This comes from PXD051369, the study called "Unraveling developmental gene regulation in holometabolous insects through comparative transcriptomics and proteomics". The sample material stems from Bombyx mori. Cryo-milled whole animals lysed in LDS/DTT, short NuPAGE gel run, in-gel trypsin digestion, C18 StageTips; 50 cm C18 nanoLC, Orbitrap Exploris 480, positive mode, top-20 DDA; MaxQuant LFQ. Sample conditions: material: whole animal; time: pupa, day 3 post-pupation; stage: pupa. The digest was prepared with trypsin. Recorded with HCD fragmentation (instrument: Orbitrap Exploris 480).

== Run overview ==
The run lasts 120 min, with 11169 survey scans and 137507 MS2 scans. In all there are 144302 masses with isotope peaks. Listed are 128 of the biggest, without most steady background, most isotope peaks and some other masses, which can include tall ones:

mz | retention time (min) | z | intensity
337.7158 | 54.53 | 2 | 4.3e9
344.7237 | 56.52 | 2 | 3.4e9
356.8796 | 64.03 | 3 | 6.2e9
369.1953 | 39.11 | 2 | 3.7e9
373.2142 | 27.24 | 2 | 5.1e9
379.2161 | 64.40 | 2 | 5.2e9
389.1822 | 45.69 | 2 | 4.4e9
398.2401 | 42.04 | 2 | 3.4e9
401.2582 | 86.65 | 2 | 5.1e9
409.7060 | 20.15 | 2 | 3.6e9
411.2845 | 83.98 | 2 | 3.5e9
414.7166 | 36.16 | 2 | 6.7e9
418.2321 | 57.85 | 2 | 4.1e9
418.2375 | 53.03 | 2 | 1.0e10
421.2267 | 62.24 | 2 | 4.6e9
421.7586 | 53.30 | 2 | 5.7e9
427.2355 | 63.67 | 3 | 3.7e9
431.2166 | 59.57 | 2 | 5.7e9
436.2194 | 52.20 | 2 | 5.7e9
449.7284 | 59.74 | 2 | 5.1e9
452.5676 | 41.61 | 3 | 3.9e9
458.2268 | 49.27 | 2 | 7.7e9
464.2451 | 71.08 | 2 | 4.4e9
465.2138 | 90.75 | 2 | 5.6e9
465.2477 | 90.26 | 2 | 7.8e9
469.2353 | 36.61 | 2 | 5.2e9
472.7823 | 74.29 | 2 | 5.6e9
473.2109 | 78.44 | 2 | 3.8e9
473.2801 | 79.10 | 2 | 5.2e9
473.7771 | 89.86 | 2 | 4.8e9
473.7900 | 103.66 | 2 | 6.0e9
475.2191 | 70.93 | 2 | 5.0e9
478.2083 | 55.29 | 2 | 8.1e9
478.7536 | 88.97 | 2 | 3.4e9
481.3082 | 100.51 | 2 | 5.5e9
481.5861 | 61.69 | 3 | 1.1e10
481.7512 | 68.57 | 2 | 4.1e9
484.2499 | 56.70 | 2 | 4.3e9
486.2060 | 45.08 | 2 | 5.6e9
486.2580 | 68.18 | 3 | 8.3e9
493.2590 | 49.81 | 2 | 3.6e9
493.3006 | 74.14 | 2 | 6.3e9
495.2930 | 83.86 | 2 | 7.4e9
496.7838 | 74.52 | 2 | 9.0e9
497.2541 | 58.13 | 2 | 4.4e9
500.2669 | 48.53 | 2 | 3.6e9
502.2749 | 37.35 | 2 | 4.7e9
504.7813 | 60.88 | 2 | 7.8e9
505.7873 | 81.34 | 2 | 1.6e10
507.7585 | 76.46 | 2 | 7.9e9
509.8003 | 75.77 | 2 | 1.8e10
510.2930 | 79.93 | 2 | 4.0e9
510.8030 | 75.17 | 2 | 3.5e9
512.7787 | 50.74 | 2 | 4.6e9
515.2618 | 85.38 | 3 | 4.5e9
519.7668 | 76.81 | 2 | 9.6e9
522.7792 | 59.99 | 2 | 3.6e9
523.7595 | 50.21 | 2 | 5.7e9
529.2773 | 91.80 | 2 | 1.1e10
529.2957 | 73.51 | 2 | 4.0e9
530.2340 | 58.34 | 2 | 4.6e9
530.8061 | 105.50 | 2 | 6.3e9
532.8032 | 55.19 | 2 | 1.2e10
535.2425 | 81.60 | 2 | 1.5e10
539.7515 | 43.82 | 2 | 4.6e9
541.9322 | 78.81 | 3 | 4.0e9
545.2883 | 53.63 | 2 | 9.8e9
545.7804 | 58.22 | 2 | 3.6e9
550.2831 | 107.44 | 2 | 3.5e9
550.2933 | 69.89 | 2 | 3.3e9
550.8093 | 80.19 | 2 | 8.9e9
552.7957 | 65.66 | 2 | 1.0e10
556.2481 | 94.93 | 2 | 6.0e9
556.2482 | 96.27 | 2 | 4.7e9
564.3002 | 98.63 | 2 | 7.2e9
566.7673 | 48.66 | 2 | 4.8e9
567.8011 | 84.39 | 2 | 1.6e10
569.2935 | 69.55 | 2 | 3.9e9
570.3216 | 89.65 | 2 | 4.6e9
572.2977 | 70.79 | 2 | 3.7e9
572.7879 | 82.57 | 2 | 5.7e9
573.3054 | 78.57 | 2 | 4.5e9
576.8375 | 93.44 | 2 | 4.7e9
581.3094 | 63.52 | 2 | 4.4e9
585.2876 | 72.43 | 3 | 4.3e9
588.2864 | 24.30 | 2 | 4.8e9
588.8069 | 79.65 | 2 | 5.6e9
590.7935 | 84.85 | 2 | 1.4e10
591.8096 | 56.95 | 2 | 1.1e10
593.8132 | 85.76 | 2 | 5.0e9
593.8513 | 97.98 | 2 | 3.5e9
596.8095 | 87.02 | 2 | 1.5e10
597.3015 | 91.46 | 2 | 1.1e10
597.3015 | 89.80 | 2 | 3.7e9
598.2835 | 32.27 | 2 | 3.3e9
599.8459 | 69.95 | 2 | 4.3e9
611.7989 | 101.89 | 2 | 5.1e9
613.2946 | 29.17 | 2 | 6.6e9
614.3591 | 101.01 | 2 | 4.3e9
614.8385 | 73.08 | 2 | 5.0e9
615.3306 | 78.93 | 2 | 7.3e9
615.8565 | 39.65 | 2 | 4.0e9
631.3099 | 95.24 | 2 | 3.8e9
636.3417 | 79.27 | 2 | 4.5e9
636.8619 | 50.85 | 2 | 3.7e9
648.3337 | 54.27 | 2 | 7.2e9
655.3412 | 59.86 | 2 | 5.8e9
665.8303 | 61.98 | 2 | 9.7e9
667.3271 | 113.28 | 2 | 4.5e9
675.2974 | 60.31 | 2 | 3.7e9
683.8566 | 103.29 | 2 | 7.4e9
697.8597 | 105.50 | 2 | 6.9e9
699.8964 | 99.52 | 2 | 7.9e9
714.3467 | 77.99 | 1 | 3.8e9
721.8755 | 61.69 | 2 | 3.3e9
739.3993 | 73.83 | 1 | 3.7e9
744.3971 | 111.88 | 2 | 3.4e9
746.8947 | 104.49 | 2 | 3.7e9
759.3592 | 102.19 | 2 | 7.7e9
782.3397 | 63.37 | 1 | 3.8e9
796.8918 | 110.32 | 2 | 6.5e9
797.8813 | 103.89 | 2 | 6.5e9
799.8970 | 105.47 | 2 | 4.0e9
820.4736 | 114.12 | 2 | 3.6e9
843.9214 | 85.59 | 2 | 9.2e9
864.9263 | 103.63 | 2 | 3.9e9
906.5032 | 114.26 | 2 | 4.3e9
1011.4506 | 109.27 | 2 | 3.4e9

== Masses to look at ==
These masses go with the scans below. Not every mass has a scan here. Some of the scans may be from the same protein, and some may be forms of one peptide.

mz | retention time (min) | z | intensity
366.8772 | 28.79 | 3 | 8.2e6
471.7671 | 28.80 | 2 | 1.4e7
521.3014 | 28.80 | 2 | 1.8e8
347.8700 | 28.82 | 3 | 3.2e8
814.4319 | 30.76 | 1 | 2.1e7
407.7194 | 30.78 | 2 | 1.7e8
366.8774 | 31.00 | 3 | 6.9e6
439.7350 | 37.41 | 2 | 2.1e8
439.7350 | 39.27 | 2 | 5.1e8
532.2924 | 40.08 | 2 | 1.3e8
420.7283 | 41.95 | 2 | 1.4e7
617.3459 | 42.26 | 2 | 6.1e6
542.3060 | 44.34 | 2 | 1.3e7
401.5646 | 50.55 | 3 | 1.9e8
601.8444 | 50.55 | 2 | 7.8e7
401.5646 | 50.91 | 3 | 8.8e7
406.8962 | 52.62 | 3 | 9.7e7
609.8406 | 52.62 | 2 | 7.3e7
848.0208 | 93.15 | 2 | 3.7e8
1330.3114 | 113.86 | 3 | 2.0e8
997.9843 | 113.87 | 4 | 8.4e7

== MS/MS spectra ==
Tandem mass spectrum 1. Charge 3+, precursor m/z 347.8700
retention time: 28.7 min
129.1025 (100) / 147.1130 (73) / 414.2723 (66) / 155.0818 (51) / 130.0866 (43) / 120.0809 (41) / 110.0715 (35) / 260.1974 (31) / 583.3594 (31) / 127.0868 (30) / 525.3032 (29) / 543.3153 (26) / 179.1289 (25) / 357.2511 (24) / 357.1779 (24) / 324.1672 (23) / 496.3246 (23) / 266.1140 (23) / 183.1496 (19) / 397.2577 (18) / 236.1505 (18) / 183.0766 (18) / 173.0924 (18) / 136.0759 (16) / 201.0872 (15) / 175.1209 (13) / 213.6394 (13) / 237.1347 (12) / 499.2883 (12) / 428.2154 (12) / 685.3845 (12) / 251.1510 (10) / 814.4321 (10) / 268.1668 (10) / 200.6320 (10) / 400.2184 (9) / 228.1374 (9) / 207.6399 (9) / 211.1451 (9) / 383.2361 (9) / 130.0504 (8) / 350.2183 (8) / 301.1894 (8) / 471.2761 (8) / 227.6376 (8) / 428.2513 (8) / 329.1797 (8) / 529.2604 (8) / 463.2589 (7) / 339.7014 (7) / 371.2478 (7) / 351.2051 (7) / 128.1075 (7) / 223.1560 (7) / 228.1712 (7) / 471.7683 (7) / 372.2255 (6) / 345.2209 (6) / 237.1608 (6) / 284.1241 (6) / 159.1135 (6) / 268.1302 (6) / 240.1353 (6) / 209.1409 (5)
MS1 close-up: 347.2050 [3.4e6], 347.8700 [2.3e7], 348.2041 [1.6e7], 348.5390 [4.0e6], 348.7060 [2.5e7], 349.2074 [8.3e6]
Call: VKEAAEGPLK, secure, 99%
From: Glyceraldehyde-3-phosphate dehydrogenase (BmGAPDH, Q1EPM0)
Fragment matches: y(1)-H2O = 129.1025, y(1)-NH3 = 130.0866, y(1) = 147.1130, y(3)²⁺ = 179.1289, y(4)²⁺ = 207.6399, b(2)-NH3 = 211.1451, b(2) = 228.1712, y(2) = 260.1974, int(EGP-H2O) = 266.1140, int(GPL) = 268.1668, int(EGP) = 284.1241, y(3) = 357.2511, int(KEAA) = 400.2184, y(4) = 414.2723, b(4) = 428.2513, y(9)-NH3²⁺ = 463.2589, y(9)²⁺ = 471.7683, b(5) = 499.2883, y(5)-H2O = 525.3032, y(5) = 543.3153, y(7) = 685.3845, y(8) = 814.4321

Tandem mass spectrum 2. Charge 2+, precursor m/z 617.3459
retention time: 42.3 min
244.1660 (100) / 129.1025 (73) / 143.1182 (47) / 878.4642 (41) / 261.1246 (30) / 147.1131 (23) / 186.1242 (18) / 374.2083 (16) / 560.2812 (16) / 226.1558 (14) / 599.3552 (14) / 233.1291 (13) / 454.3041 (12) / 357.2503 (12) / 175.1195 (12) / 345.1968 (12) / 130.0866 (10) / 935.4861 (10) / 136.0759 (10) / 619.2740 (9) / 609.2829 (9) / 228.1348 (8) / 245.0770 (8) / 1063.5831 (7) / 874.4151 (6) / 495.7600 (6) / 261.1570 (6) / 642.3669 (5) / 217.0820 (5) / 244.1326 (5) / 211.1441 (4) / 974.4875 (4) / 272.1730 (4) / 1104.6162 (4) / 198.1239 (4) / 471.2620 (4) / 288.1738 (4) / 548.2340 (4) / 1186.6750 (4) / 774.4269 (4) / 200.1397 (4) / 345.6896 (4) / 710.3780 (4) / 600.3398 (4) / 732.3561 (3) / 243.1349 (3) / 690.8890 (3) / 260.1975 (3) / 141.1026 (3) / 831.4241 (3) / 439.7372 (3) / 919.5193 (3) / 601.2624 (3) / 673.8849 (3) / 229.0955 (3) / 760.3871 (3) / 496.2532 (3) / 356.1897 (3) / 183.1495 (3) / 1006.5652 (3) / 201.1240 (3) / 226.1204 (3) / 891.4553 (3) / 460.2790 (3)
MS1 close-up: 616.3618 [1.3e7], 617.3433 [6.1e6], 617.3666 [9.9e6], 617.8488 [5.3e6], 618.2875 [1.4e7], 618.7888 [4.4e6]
Call: [+57.0215]-LGKPASYEAIK, probable, 85%
From: Glyceraldehyde-3-phosphate dehydrogenase (BmGAPDH, Q1EPM0)
Fragment matches: y(1)-H2O = 129.1025, y(1)-NH3 = 130.0866, Imm-Y = 136.0759, a(1) = 143.1182, y(1) = 147.1131, a(2) = 200.1397, b(2) = 228.1348, y(2) = 260.1975, y(8)²⁺ = 439.7372, y(4) = 460.2790, int(PASYE) = 548.2340, int(PASYEA) = 619.2740, y(6) = 710.3780, b(7) = 774.4269, y(8) = 878.4642, b(9) = 974.4875, y(9) = 1006.5652, y(10) = 1063.5831

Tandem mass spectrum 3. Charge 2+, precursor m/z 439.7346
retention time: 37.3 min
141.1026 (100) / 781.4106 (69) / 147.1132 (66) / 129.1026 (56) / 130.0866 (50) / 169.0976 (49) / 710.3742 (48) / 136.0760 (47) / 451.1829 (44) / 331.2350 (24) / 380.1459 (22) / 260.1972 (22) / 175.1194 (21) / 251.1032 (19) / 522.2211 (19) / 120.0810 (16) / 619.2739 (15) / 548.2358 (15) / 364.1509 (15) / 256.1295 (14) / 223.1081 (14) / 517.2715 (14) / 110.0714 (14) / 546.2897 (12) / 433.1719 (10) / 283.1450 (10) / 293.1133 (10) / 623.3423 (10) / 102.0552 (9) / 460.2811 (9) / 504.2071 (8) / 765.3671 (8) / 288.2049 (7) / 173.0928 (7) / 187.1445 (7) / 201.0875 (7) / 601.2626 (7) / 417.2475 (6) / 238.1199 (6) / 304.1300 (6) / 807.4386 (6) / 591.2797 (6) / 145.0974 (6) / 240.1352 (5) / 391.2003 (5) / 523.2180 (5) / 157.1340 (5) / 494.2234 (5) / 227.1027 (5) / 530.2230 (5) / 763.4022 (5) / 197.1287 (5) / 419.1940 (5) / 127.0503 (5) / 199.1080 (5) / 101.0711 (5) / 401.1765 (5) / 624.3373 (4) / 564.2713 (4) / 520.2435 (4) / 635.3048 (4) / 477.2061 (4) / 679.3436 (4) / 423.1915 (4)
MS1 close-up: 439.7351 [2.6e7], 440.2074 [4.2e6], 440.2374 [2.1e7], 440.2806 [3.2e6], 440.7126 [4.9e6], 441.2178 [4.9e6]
Compared with scan 2, the neutral mass is about 355.22 Da lighter. Shared peaks include that scan's y(1), y(2), y(4) and y(6). Moved by the same mass: that scan's b(7) to 419.1940 (b(4) here), b(9) to 619.2739 (b(6) here).
Call: PASYEAIK, secure, 99%
From: Glyceraldehyde-3-phosphate dehydrogenase (BmGAPDH, Q1EPM0)
Fragment matches: Imm-E = 102.0552, y(1)-H2O = 129.1026, y(1)-NH3 = 130.0866, Imm-Y = 136.0760, a(2) = 141.1026, y(1) = 147.1132, b(2) = 169.0976, int(EA-CO) = 173.0928, int(EA) = 201.0875, int(SY-CO) = 223.1081, b(3)-H2O = 238.1199, int(SY) = 251.1032, b(3) = 256.1295, y(2) = 260.1972, int(YE) = 293.1133, y(3) = 331.2350, int(YEA) = 364.1509, int(SYE) = 380.1459, a(4) = 391.2003, b(4) = 419.1940, int(ASYE) = 451.1829, y(4) = 460.2811, a(5) = 520.2435, b(5)-H2O = 530.2230, b(5) = 548.2358, a(6) = 591.2797, b(6)-H2O = 601.2626, b(6) = 619.2739, y(5) = 623.3423, y(6) = 710.3742, y(7)-H2O = 763.4022, y(7) = 781.4106

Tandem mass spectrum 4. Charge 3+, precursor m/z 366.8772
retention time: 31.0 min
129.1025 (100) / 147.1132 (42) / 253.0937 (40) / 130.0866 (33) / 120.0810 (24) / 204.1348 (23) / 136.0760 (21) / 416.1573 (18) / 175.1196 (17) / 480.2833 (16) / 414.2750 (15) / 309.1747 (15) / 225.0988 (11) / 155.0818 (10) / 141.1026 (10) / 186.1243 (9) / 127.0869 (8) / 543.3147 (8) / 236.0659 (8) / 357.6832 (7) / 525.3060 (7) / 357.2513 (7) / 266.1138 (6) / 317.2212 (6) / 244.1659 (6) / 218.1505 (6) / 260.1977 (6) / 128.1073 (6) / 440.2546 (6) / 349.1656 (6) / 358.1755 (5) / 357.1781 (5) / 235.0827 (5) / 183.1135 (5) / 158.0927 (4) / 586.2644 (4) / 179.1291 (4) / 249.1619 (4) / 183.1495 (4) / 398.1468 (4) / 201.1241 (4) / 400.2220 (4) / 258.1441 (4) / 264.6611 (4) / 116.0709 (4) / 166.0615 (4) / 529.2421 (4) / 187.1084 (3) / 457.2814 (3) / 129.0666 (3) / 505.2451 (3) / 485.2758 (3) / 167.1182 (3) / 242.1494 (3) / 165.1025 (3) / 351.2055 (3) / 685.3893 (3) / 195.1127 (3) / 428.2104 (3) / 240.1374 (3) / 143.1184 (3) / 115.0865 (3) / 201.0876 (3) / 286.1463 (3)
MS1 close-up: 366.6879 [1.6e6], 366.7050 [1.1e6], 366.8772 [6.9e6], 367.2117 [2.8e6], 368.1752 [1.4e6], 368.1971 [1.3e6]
Call: [+57.0215]-VKEAAEGPLK, uncertain, 50%; alternatively VK[+57.0215]EAAEGPLK, outside chance, 20%
From: Glyceraldehyde-3-phosphate dehydrogenase (BmGAPDH, Q1EPM0), if the peptide is right
Fragment matches under the best match: a(1) = 129.1025, y(1)-NH3 = 130.0866, y(1) = 147.1132, y(3)²⁺ = 179.1291, y(2) = 260.1977, y(3) = 357.2513, int(KEAA) = 400.2220, y(4) = 414.2750, a(4) = 457.2814, b(4) = 485.2758, y(5)-H2O = 525.3060, y(5) = 543.3147, y(7) = 685.3893

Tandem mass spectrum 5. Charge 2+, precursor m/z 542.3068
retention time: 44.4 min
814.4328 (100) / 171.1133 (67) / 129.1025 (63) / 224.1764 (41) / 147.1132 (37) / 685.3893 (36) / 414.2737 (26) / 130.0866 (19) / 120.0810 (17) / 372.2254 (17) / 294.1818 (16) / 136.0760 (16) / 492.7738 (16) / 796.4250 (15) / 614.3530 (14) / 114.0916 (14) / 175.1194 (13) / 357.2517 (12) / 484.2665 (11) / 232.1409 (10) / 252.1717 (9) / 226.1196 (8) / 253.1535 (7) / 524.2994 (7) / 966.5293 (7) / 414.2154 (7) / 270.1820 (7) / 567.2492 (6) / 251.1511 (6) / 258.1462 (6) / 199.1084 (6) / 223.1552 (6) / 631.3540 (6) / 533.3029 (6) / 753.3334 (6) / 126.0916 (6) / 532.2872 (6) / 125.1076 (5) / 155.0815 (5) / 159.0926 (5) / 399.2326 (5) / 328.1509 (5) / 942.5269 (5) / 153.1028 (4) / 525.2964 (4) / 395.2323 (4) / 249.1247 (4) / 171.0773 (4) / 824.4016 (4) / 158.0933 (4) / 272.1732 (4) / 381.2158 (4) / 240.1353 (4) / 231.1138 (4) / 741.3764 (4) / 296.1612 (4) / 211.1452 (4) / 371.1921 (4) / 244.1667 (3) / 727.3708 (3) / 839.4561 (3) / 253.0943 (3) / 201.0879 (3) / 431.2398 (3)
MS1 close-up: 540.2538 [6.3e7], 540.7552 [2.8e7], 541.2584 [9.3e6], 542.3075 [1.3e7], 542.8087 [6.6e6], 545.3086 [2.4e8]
Relative to scan 1, this peptide measures about 42.01 Da heavier. Shared peaks include scan 1's y(1), y(3), y(4), y(7) and y(8). Moved by the same mass: that scan's b(2) to 270.1820.
Call: [+42.0106]-VKEAAEGPLK, probable, 85%
From: Glyceraldehyde-3-phosphate dehydrogenase (BmGAPDH, Q1EPM0)
Fragment matches: a(1) = 114.0916, y(1)-H2O = 129.1025, y(1)-NH3 = 130.0866, y(1) = 147.1132, int(GP) = 155.0815, int(EA) = 201.0879, int(PL) = 211.1452, int(KE-H2O) = 240.1353, b(2)-H2O = 252.1717, b(2)-NH3 = 253.1535, int(KE) = 258.1462, b(2) = 270.1820, y(3) = 357.2517, b(3)-H2O = 381.2158, y(4) = 414.2737, precursor-H2O²⁺ = 533.3029, y(6) = 614.3530, y(7) = 685.3893, b(7) = 727.3708, y(8)-H2O = 796.4250, y(8) = 814.4328, y(9) = 942.5269

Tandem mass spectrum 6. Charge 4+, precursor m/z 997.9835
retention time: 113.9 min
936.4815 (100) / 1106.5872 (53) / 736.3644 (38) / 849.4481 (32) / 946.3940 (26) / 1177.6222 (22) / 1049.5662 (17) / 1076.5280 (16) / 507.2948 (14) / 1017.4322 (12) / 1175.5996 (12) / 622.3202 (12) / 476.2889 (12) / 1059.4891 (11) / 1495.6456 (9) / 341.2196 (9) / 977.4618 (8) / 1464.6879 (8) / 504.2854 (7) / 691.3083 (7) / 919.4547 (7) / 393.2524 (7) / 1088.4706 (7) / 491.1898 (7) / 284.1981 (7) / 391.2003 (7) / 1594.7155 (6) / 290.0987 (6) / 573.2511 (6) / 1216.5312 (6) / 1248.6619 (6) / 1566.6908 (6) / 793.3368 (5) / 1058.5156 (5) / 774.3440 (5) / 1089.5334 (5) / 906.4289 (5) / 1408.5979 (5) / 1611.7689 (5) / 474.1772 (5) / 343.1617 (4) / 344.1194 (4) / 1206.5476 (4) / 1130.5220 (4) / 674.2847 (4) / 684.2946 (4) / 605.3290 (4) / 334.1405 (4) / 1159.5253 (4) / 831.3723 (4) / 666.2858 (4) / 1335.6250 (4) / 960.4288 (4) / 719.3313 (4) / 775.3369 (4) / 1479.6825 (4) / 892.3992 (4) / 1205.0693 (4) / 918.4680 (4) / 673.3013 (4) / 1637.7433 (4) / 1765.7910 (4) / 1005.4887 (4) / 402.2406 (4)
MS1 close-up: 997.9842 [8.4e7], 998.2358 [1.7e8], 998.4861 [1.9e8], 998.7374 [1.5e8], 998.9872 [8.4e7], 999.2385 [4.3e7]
Call: GILGYTEDQVVSSDFIGDSHSSIFDAAAGISLNDNFVK, secure, 99%
From: Glyceraldehyde-3-phosphate dehydrogenase (BmGAPDH, Q1EPM0)
Fragment matches: b(3) = 284.1981, int(SSD) = 290.0987, int(FDA) = 334.1405, b(4) = 341.2196, int(DQV) = 343.1617, int(NDN) = 344.1194, y(3) = 393.2524, a(5) = 476.2889, int(NDNF) = 491.1898, b(5) = 504.2854, y(4) = 507.2948, b(6) = 605.3290, y(5) = 622.3202, y(6)-NH3 = 719.3313, y(6) = 736.3644, y(7) = 849.4481, y(8)-H2O = 918.4680, y(8)-NH3 = 919.4547, y(8) = 936.4815, b(9)-NH3 = 960.4288, b(9) = 977.4618, y(9) = 1049.5662, b(10)-H2O = 1058.5156, b(10) = 1076.5280, y(10) = 1106.5872, b(11) = 1175.5996, y(11) = 1177.6222, y(12) = 1248.6619, b(25)²⁺ = 1335.6250, b(14) = 1464.6879, b(15) = 1611.7689

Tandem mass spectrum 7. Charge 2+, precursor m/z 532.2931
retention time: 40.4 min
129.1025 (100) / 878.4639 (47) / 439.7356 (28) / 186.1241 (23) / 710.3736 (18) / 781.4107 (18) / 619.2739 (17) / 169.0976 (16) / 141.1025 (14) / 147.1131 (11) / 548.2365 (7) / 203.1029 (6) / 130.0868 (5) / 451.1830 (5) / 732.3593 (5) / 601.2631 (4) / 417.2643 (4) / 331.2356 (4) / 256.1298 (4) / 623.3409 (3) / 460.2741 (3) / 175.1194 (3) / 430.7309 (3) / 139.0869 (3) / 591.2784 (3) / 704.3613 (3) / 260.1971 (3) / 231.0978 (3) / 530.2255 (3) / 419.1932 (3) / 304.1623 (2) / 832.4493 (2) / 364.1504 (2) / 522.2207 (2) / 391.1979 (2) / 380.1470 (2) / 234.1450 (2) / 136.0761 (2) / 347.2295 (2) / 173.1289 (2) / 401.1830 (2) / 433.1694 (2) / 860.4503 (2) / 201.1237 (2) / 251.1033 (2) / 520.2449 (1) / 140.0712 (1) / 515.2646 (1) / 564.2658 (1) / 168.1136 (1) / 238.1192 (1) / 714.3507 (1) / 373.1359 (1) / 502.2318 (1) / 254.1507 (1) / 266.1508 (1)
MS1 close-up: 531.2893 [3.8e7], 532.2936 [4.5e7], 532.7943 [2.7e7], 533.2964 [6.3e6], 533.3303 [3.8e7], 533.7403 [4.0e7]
Relative to scan 2, the neutral mass is about 170.11 Da lighter. Recurring here: scan 2's y(1), y(2), y(4), y(6), y(8) and y(8)²⁺.
Call: GKPASYEAIK, secure, 99%
From: Glyceraldehyde-3-phosphate dehydrogenase (BmGAPDH, Q1EPM0)
Fragment matches: y(1)-H2O = 129.1025, y(1)-NH3 = 130.0868, Imm-Y = 136.0761, y(1) = 147.1131, b(2)-H2O = 168.1136, b(2)-NH3 = 169.0976, b(2) = 186.1241, int(PAS-H2O) = 238.1192, int(SY) = 251.1033, int(PAS) = 256.1298, y(2) = 260.1971, b(3)-NH3 = 266.1508, y(3) = 331.2356, int(YEA) = 364.1504, int(SYE) = 380.1470, int(PASY) = 419.1932, y(8)-H2O²⁺ = 430.7309, y(8)²⁺ = 439.7356, int(ASYE) = 451.1830, y(4) = 460.2741, int(PASYE) = 548.2365, int(PASYEA) = 619.2739, y(5) = 623.3409, y(6) = 710.3736, y(7) = 781.4107, y(8)-H2O = 860.4503, y(8) = 878.4639

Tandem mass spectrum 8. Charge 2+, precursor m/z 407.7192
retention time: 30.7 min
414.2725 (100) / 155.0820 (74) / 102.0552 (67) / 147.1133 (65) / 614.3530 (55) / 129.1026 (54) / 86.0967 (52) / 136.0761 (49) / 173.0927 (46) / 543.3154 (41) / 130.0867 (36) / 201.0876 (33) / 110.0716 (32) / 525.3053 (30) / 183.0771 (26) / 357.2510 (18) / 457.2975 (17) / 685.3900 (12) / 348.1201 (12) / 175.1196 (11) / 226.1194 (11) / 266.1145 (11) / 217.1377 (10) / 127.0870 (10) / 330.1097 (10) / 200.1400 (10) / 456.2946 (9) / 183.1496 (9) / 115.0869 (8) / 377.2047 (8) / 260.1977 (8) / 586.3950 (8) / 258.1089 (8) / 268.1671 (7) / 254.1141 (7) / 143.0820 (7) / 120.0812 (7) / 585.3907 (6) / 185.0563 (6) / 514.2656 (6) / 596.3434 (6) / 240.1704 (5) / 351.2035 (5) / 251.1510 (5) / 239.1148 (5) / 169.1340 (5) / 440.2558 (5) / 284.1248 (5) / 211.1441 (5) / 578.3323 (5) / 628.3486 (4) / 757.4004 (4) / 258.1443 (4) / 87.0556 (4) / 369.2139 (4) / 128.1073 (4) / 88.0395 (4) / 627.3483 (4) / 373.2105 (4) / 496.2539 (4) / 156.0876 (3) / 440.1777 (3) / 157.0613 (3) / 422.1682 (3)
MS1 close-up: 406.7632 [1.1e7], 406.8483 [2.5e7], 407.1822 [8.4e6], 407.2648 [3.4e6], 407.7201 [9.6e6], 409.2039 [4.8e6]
Compared with scan 1, the neutral mass is about 227.16 Da lighter. Shared peaks include that scan's y(1), y(2), y(3), y(4), y(5) and y(7). Moved by the same mass: scan 1's b(4) to 201.0876 (b(2) here).
Call: EAAEGPLK, secure, 99%
From: Glyceraldehyde-3-phosphate dehydrogenase (BmGAPDH, Q1EPM0)
Fragment matches: Imm-L/I = 86.0967, a(1) = 102.0552, int(AA-CO) = 115.0869, int(GP-CO) = 127.0870, y(1)-H2O = 129.1026, y(1)-NH3 = 130.0867, int(AA) = 143.0820, y(1) = 147.1133, int(GP) = 155.0820, int(GP)+i = 156.0876, a(2) = 173.0927, b(2)-H2O = 183.0771, int(PL-CO) = 183.1496, b(2) = 201.0876, int(PL) = 211.1441, b(3)-H2O = 254.1141, int(AEG) = 258.1089, y(2) = 260.1977, int(EGP-H2O) = 266.1145, int(GPL) = 268.1671, int(EGP) = 284.1248, y(3) = 357.2510, y(4) = 414.2725, b(5)-H2O = 440.1777, y(5)-H2O = 525.3053, y(5) = 543.3154, y(6)-H2O = 596.3434, y(6) = 614.3530, y(7) = 685.3900

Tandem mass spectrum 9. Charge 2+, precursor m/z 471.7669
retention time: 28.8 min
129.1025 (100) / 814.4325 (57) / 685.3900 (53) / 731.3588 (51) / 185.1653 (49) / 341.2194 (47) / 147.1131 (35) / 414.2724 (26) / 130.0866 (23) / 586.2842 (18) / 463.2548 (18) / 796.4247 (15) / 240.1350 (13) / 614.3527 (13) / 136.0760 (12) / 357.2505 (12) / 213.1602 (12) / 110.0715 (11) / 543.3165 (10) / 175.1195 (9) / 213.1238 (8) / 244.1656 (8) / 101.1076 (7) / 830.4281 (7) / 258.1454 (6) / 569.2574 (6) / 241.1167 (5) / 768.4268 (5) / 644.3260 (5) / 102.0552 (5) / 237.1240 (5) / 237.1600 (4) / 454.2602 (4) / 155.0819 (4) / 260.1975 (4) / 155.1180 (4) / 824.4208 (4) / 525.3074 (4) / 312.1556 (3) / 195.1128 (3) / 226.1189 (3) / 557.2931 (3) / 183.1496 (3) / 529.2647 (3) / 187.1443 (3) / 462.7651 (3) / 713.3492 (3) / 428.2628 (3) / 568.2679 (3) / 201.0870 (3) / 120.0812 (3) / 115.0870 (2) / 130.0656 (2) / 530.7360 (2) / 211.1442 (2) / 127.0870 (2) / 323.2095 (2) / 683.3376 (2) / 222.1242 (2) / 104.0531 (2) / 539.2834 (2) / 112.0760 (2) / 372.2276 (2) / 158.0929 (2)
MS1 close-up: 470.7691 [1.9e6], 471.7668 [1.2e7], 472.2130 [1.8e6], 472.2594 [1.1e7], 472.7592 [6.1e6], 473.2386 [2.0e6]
Relative to scan 1, the neutral mass is about 99.07 Da lighter. The two peak together, so the shorter may have broken off the longer in the ion source. The peaks in common include that scan's y(1), y(2), y(3), y(4), y(5), y(7) and y(8).
Call: KEAAEGPLK, secure, 99%
From: Glyceraldehyde-3-phosphate dehydrogenase (BmGAPDH, Q1EPM0)
Fragment matches: a(1) = 101.1076, Imm-E = 102.0552, int(GP-CO) = 127.0870, y(1)-H2O = 129.1025, y(1)-NH3 = 130.0866, y(1) = 147.1131, int(GP) = 155.0819, int(PL-CO) = 183.1496, int(EA) = 201.0870, int(PL) = 211.1442, b(2)-H2O = 240.1350, b(2)-NH3 = 241.1167, b(2) = 258.1454, y(2) = 260.1975, b(3)-NH3 = 312.1556, y(3) = 357.2505, y(4) = 414.2724, precursor-H2O²⁺ = 462.7651, precursor-NH3²⁺ = 463.2548, y(5)-H2O = 525.3074, b(5) = 529.2647, y(5) = 543.3165, b(6)-H2O = 568.2679, b(6)-NH3 = 569.2574, b(6) = 586.2842, y(6) = 614.3527, b(7) = 683.3376, y(7) = 685.3900, a(8) = 768.4268, b(8) = 796.4247, y(8) = 814.4325

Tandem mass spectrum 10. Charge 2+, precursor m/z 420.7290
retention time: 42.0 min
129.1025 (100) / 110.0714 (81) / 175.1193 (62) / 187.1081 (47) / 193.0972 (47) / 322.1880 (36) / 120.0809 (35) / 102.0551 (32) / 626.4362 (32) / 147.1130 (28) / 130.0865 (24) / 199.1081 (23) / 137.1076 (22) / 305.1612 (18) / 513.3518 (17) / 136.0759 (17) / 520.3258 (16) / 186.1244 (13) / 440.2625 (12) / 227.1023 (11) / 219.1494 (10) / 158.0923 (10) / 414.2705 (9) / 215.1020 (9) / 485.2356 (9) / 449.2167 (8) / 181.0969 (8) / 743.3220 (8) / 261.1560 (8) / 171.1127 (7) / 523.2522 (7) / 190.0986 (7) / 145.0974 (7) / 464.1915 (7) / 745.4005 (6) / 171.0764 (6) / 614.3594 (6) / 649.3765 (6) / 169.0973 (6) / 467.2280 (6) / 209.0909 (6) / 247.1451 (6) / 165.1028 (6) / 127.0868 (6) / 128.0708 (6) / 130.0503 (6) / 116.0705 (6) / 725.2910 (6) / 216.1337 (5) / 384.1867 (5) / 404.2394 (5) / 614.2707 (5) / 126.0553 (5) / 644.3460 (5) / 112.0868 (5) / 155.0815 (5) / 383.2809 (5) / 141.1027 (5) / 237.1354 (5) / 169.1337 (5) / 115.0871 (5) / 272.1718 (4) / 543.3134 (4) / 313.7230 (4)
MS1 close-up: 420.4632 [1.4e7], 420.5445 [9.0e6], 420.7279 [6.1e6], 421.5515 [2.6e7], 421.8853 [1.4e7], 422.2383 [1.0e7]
Call: [+26.0157]-EAAEGPLK, outside chance, 35%
From: Glyceraldehyde-3-phosphate dehydrogenase (BmGAPDH, Q1EPM0), if the peptide is right
Fragment matches: Imm-E = 102.0551, a(1) = 128.0708, y(1)-H2O = 129.1025, y(1)-NH3 = 130.0865, y(1) = 147.1130, a(2) = 199.1081, b(2)-H2O = 209.0909, b(2) = 227.1023, y(4) = 414.2705, y(5) = 543.3134

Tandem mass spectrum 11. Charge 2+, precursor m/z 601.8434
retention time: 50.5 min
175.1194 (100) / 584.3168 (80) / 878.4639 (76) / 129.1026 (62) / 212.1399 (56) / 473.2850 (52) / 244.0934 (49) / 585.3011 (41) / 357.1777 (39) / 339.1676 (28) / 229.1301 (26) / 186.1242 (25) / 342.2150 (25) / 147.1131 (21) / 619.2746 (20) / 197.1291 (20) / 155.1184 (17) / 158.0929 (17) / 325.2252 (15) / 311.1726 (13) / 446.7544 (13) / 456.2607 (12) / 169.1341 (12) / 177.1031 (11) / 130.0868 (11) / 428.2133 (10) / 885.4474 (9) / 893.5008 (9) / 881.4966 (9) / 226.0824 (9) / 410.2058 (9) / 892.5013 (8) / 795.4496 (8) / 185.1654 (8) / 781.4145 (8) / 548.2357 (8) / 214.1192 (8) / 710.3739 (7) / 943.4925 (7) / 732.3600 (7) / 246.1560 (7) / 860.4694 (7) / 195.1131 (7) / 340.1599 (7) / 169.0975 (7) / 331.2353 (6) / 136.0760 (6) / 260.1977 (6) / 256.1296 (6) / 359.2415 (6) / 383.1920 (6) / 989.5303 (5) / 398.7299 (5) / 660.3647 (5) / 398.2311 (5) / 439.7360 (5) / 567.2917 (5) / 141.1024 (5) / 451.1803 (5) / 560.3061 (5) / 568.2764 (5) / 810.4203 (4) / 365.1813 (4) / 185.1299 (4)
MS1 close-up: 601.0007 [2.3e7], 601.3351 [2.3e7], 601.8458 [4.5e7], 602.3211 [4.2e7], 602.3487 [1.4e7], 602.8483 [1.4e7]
Compared with scan 2, the neutral mass is about 31.01 Da lighter. Recurring here: that scan's y(1), y(2), y(6), y(8) and y(8)²⁺. Moved by the same mass: scan 2's b(2) to 197.1291, b(9) to 943.4925.
Call: [+26.0157]-LGKPASYEAIK, probable, 85%
From: Glyceraldehyde-3-phosphate dehydrogenase (BmGAPDH, Q1EPM0)
Fragment matches: y(1)-H2O = 129.1026, y(1)-NH3 = 130.0868, Imm-Y = 136.0760, y(1) = 147.1131, a(2) = 169.1341, b(2) = 197.1291, y(2) = 260.1977, b(3) = 325.2252, y(3) = 331.2353, b(8)-NH3²⁺ = 428.2133, y(8)²⁺ = 439.7360, y(6) = 710.3739, y(7) = 781.4145, y(8) = 878.4639, b(9) = 943.4925, y(9)-NH3 = 989.5303

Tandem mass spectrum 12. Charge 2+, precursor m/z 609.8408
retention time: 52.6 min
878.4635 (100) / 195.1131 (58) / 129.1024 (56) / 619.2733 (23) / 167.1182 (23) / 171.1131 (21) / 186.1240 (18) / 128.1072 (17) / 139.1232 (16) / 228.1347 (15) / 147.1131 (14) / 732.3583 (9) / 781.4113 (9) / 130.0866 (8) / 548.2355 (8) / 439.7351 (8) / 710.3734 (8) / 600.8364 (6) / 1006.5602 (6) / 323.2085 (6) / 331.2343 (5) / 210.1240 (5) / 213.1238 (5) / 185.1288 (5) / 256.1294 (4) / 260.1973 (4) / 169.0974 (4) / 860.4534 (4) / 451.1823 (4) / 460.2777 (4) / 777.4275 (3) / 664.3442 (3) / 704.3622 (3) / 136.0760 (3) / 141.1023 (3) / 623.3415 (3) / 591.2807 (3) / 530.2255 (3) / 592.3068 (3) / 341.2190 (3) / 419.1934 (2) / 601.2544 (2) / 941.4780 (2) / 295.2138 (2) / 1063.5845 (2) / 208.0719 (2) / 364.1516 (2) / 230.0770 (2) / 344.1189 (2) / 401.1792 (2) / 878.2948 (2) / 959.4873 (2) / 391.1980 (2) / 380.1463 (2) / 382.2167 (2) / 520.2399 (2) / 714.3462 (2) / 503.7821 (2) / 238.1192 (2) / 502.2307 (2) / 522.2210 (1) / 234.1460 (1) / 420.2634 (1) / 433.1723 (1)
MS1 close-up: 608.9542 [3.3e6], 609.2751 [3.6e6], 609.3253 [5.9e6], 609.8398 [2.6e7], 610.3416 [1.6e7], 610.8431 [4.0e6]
Relative to scan 2, this peptide measures about 15.01 Da lighter. The peaks in common include scan 2's y(1), y(2), y(4), y(6), y(8), y(8)²⁺, y(9) and y(10). Shifted by that mass: that scan's b(2) to 213.1238, b(9) to 959.4873.
Call: [+42.0106]-LGKPASYEAIK, probable, 85%
From: Glyceraldehyde-3-phosphate dehydrogenase (BmGAPDH, Q1EPM0)
Fragment matches: a(1) = 128.1072, y(1)-H2O = 129.1024, y(1)-NH3 = 130.0866, Imm-Y = 136.0760, int(PA-CO) = 141.1023, y(1) = 147.1131, int(PA) = 169.0974, a(2) = 185.1288, int(GK) = 186.1240, b(2)-H2O = 195.1131, b(2) = 213.1238, int(PAS-H2O) = 238.1192, int(PAS) = 256.1294, y(2) = 260.1973, b(3)-H2O = 323.2085, y(3) = 331.2343, b(3) = 341.2190, int(YEA) = 364.1516, int(SYE) = 380.1463, int(PASY) = 419.1934, b(4)-H2O = 420.2634, y(8)²⁺ = 439.7351, int(ASYE) = 451.1823, y(4) = 460.2777, y(9)²⁺ = 503.7821, int(PASYE) = 548.2355, precursor-H2O²⁺ = 600.8364, int(PASYEA) = 619.2733, y(5) = 623.3415, y(6) = 710.3734, y(7) = 781.4113, y(8)-H2O = 860.4534, y(8) = 878.4635, b(9)-H2O = 941.4780, b(9) = 959.4873, y(9) = 1006.5602, y(10) = 1063.5845

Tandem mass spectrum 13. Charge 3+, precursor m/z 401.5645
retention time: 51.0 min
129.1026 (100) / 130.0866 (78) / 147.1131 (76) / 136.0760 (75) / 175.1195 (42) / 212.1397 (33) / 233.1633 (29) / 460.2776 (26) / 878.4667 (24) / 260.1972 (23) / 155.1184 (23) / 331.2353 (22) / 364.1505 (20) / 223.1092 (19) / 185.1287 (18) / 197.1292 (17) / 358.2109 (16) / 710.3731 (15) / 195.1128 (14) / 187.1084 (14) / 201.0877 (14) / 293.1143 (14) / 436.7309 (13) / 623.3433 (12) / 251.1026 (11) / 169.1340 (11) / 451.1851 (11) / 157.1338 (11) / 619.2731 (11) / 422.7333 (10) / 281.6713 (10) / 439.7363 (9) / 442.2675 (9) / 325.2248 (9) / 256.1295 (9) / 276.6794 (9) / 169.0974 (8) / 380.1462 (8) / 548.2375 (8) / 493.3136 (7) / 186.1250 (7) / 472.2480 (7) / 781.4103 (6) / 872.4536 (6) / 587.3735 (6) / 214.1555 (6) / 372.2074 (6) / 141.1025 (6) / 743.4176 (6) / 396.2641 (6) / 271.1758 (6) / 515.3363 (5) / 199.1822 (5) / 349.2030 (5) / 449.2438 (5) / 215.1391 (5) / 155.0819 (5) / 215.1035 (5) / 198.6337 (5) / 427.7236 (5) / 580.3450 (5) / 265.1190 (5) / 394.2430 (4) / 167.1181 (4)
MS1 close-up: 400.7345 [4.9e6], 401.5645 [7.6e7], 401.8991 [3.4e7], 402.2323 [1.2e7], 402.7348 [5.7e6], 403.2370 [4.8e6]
Same neutral mass as scan 11, in a different charge state and at about the same time. Recurring here: that scan's b(3), y(1), y(2), y(3), y(6), y(7), y(8) and y(8)²⁺.
Call: [+26.0157]-LGKPASYEAIK, probable, 85%
From: Glyceraldehyde-3-phosphate dehydrogenase (BmGAPDH, Q1EPM0)
Fragment matches: y(1)-H2O = 129.1026, y(1)-NH3 = 130.0866, Imm-Y = 136.0760, int(PA-CO) = 141.1025, y(1) = 147.1131, int(AI-CO) = 157.1338, int(PA) = 169.0974, a(2) = 169.1340, int(AI) = 185.1287, int(GK) = 186.1250, b(2) = 197.1292, int(EA) = 201.0877, int(SY-CO) = 223.1092, int(SY) = 251.1026, int(PAS) = 256.1295, y(2) = 260.1972, int(YE-CO) = 265.1190, b(6)-H2O²⁺ = 281.6713, int(YE) = 293.1143, b(3) = 325.2248, y(3) = 331.2353, int(YEA) = 364.1505, b(7)²⁺ = 372.2074, int(SYE) = 380.1462, b(8)-H2O²⁺ = 427.7236, b(8)²⁺ = 436.7309, y(8)²⁺ = 439.7363, y(4)-H2O = 442.2675, int(ASYE) = 451.1851, y(4) = 460.2776, b(9)²⁺ = 472.2480, b(5) = 493.3136, int(PASYE) = 548.2375, b(6) = 580.3450, int(PASYEA) = 619.2731, y(5) = 623.3433, y(6) = 710.3731, b(7) = 743.4176, y(7) = 781.4103, b(8) = 872.4536, y(8) = 878.4667

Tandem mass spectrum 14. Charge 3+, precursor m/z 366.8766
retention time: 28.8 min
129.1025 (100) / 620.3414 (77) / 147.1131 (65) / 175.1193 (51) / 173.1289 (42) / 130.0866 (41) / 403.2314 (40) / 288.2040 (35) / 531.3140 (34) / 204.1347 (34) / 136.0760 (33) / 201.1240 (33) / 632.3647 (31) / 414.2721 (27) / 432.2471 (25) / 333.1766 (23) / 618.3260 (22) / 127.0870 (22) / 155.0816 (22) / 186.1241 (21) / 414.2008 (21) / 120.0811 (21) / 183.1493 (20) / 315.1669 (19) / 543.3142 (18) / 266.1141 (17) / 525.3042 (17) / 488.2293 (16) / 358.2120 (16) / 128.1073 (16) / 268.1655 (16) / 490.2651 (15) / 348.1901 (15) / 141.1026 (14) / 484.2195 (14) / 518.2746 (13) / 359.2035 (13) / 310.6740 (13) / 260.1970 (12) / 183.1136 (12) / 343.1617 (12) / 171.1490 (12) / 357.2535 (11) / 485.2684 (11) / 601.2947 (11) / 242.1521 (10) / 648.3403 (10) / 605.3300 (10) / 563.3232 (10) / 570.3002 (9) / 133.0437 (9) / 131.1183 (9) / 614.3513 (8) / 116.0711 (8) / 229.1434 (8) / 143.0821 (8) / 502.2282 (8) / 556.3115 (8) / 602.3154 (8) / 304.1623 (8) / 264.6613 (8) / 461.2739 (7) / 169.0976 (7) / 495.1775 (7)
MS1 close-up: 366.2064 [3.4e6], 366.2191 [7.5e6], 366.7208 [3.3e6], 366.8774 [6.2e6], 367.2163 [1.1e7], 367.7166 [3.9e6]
Call: VK[+57.0215]EAAEGPLK, uncertain, 40%; alternatively [+57.0215]-VKEAAEGPLK, outside chance, 35%
From: Glyceraldehyde-3-phosphate dehydrogenase (BmGAPDH, Q1EPM0), if the peptide is right
Fragment matches under the best match: y(1)-H2O = 129.1025, y(1)-NH3 = 130.0866, y(1) = 147.1131, y(2) = 260.1970, b(2)-NH3 = 268.1655, y(3) = 357.2535, y(4) = 414.2721, b(4) = 485.2684, y(5)-H2O = 525.3042, y(5) = 543.3142, b(5) = 556.3115, y(6) = 614.3513

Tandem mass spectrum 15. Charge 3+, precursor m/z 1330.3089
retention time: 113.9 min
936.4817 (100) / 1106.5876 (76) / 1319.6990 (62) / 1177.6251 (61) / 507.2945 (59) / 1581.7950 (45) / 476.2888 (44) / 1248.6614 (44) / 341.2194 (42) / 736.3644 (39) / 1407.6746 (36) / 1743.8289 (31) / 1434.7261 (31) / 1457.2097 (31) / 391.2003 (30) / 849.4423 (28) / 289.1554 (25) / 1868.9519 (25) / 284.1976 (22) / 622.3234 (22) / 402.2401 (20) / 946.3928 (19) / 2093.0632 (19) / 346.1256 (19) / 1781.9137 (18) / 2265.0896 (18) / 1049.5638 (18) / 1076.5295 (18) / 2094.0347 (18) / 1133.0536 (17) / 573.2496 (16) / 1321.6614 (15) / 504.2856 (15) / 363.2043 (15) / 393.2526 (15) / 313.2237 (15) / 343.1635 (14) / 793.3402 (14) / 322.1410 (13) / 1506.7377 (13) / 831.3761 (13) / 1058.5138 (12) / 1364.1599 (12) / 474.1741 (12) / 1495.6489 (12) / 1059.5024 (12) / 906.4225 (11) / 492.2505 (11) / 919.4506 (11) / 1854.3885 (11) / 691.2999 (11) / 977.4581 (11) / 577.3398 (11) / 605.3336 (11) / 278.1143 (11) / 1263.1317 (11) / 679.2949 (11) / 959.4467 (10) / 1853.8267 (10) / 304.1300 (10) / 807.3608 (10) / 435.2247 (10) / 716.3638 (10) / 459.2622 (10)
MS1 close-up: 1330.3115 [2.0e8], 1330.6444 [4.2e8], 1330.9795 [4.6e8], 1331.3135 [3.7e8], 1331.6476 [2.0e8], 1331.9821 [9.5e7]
The same neutral mass as scan 6, at another charge and at about the same time. Recurring here: that scan's y(5), y(6), y(7), y(8), y(9), y(10), y(11) and y(12).
Call: GILGYTEDQVVSSDFIGDSHSSIFDAAAGISLNDNFVK, secure, 99%
From: Glyceraldehyde-3-phosphate dehydrogenase (BmGAPDH, Q1EPM0)
Fragment matches: b(3) = 284.1976, int(GYT-H2O) = 304.1300, a(4) = 313.2237, int(GYT) = 322.1410, b(4) = 341.2194, int(DQV) = 343.1635, int(TED) = 346.1256, y(3) = 393.2526, int(LGYT) = 435.2247, a(5) = 476.2888, b(5) = 504.2856, y(4) = 507.2945, a(6) = 577.3398, b(6) = 605.3336, y(5) = 622.3234, b(7)-H2O = 716.3638, y(6) = 736.3644, y(7) = 849.4423, y(8)-NH3 = 919.4506, y(8) = 936.4817, b(9)-H2O = 959.4467, b(9) = 977.4581, y(9) = 1049.5638, b(10)-H2O = 1058.5138, b(10)-NH3 = 1059.5024, b(10) = 1076.5295, y(10) = 1106.5876, y(22)²⁺ = 1133.0536, y(11) = 1177.6251, y(12) = 1248.6614, y(24)²⁺ = 1263.1317, y(13) = 1319.6990, y(26)²⁺ = 1364.1599, y(27)²⁺ = 1407.6746, y(14) = 1434.7261, y(28)²⁺ = 1457.2097, y(29)²⁺ = 1506.7377, y(15) = 1581.7950, y(17) = 1781.9137, y(18) = 1868.9519, y(22) = 2265.0896

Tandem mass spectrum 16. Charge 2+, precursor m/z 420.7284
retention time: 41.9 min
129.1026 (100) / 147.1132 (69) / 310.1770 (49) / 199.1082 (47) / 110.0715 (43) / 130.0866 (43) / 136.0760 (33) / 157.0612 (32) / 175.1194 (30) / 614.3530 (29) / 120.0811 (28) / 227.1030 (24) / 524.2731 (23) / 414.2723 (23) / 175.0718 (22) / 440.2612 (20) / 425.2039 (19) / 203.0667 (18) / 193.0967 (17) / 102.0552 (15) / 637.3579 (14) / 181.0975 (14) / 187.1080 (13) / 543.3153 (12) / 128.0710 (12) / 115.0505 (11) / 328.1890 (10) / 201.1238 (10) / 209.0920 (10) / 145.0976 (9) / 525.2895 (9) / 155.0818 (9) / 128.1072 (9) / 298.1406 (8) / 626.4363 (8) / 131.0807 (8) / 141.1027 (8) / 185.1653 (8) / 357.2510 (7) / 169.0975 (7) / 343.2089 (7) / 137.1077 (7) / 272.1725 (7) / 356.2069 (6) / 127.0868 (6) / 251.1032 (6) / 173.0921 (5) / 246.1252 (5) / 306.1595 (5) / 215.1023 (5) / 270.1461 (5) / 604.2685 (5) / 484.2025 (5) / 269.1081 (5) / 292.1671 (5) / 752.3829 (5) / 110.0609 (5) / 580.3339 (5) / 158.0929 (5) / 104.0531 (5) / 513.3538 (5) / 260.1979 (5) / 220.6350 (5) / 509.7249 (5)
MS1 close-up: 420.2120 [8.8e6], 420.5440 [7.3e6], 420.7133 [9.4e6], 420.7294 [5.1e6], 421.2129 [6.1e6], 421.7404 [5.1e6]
Relative to scan 8, the neutral mass is about 26.02 Da heavier. Shared peaks include that scan's y(1), y(2), y(3), y(4), y(5) and y(6). Moved by the same mass: scan 8's b(2) to 227.1030.
Call: [+26.0157]-EAAEGPLK, favoured, 80%
From: Glyceraldehyde-3-phosphate dehydrogenase (BmGAPDH, Q1EPM0), if the peptide is right
Fragment matches: Imm-E = 102.0552, a(1) = 128.0710, y(1)-H2O = 129.1026, y(1)-NH3 = 130.0866, y(1) = 147.1132, a(2) = 199.1082, b(2)-H2O = 209.0920, b(2) = 227.1030, y(2) = 260.1979, a(3) = 270.1461, b(3) = 298.1406, y(3) = 357.2510, y(4) = 414.2723, b(5) = 484.2025, y(5) = 543.3153, y(6) = 614.3530

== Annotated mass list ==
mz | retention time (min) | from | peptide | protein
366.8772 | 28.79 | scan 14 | VK[+57.0215]EAAEGPLK (only a guess) | BmGAPDH, if the peptide is right
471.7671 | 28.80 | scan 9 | KEAAEGPLK | BmGAPDH
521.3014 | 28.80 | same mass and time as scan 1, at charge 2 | VKEAAEGPLK | BmGAPDH
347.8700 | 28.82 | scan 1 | VKEAAEGPLK | BmGAPDH
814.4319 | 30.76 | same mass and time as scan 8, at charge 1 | EAAEGPLK | BmGAPDH
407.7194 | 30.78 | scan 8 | EAAEGPLK | BmGAPDH
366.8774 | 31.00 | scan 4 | [+57.0215]-VKEAAEGPLK (only a guess) | BmGAPDH, if the peptide is right
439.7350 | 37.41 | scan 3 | PASYEAIK | BmGAPDH
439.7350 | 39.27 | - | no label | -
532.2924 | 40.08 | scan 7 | GKPASYEAIK | BmGAPDH
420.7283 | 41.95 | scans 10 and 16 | [+26.0157]-EAAEGPLK (uncertain) | BmGAPDH, if the peptide is right
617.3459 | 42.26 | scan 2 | [+57.0215]-LGKPASYEAIK | BmGAPDH
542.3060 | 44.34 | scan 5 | [+42.0106]-VKEAAEGPLK | BmGAPDH
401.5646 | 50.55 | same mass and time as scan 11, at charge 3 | [+26.0157]-LGKPASYEAIK | BmGAPDH
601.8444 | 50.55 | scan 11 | [+26.0157]-LGKPASYEAIK | BmGAPDH
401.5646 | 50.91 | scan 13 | [+26.0157]-LGKPASYEAIK | BmGAPDH
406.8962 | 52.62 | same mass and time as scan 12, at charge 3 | [+42.0106]-LGKPASYEAIK | BmGAPDH
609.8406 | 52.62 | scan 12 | [+42.0106]-LGKPASYEAIK | BmGAPDH
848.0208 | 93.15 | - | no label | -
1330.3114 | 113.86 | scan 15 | GILGYTEDQVVSSDFIGDSHSSIFDAAAGISLNDNFVK | BmGAPDH
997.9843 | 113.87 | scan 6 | GILGYTEDQVVSSDFIGDSHSSIFDAAAGISLNDNFVK | BmGAPDH

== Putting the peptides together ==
- Scans 1, 2, 3, 5, 6, 7, 8, 9, 11, 12, 13 and 15: 7 peptides of Glyceraldehyde-3-phosphate dehydrogenase (BmGAPDH, Q1EPM0). These scans cover residues 246-256 and 259-306 of its 332 residues. Scans 4, 10, 14 and 16 may belong here too.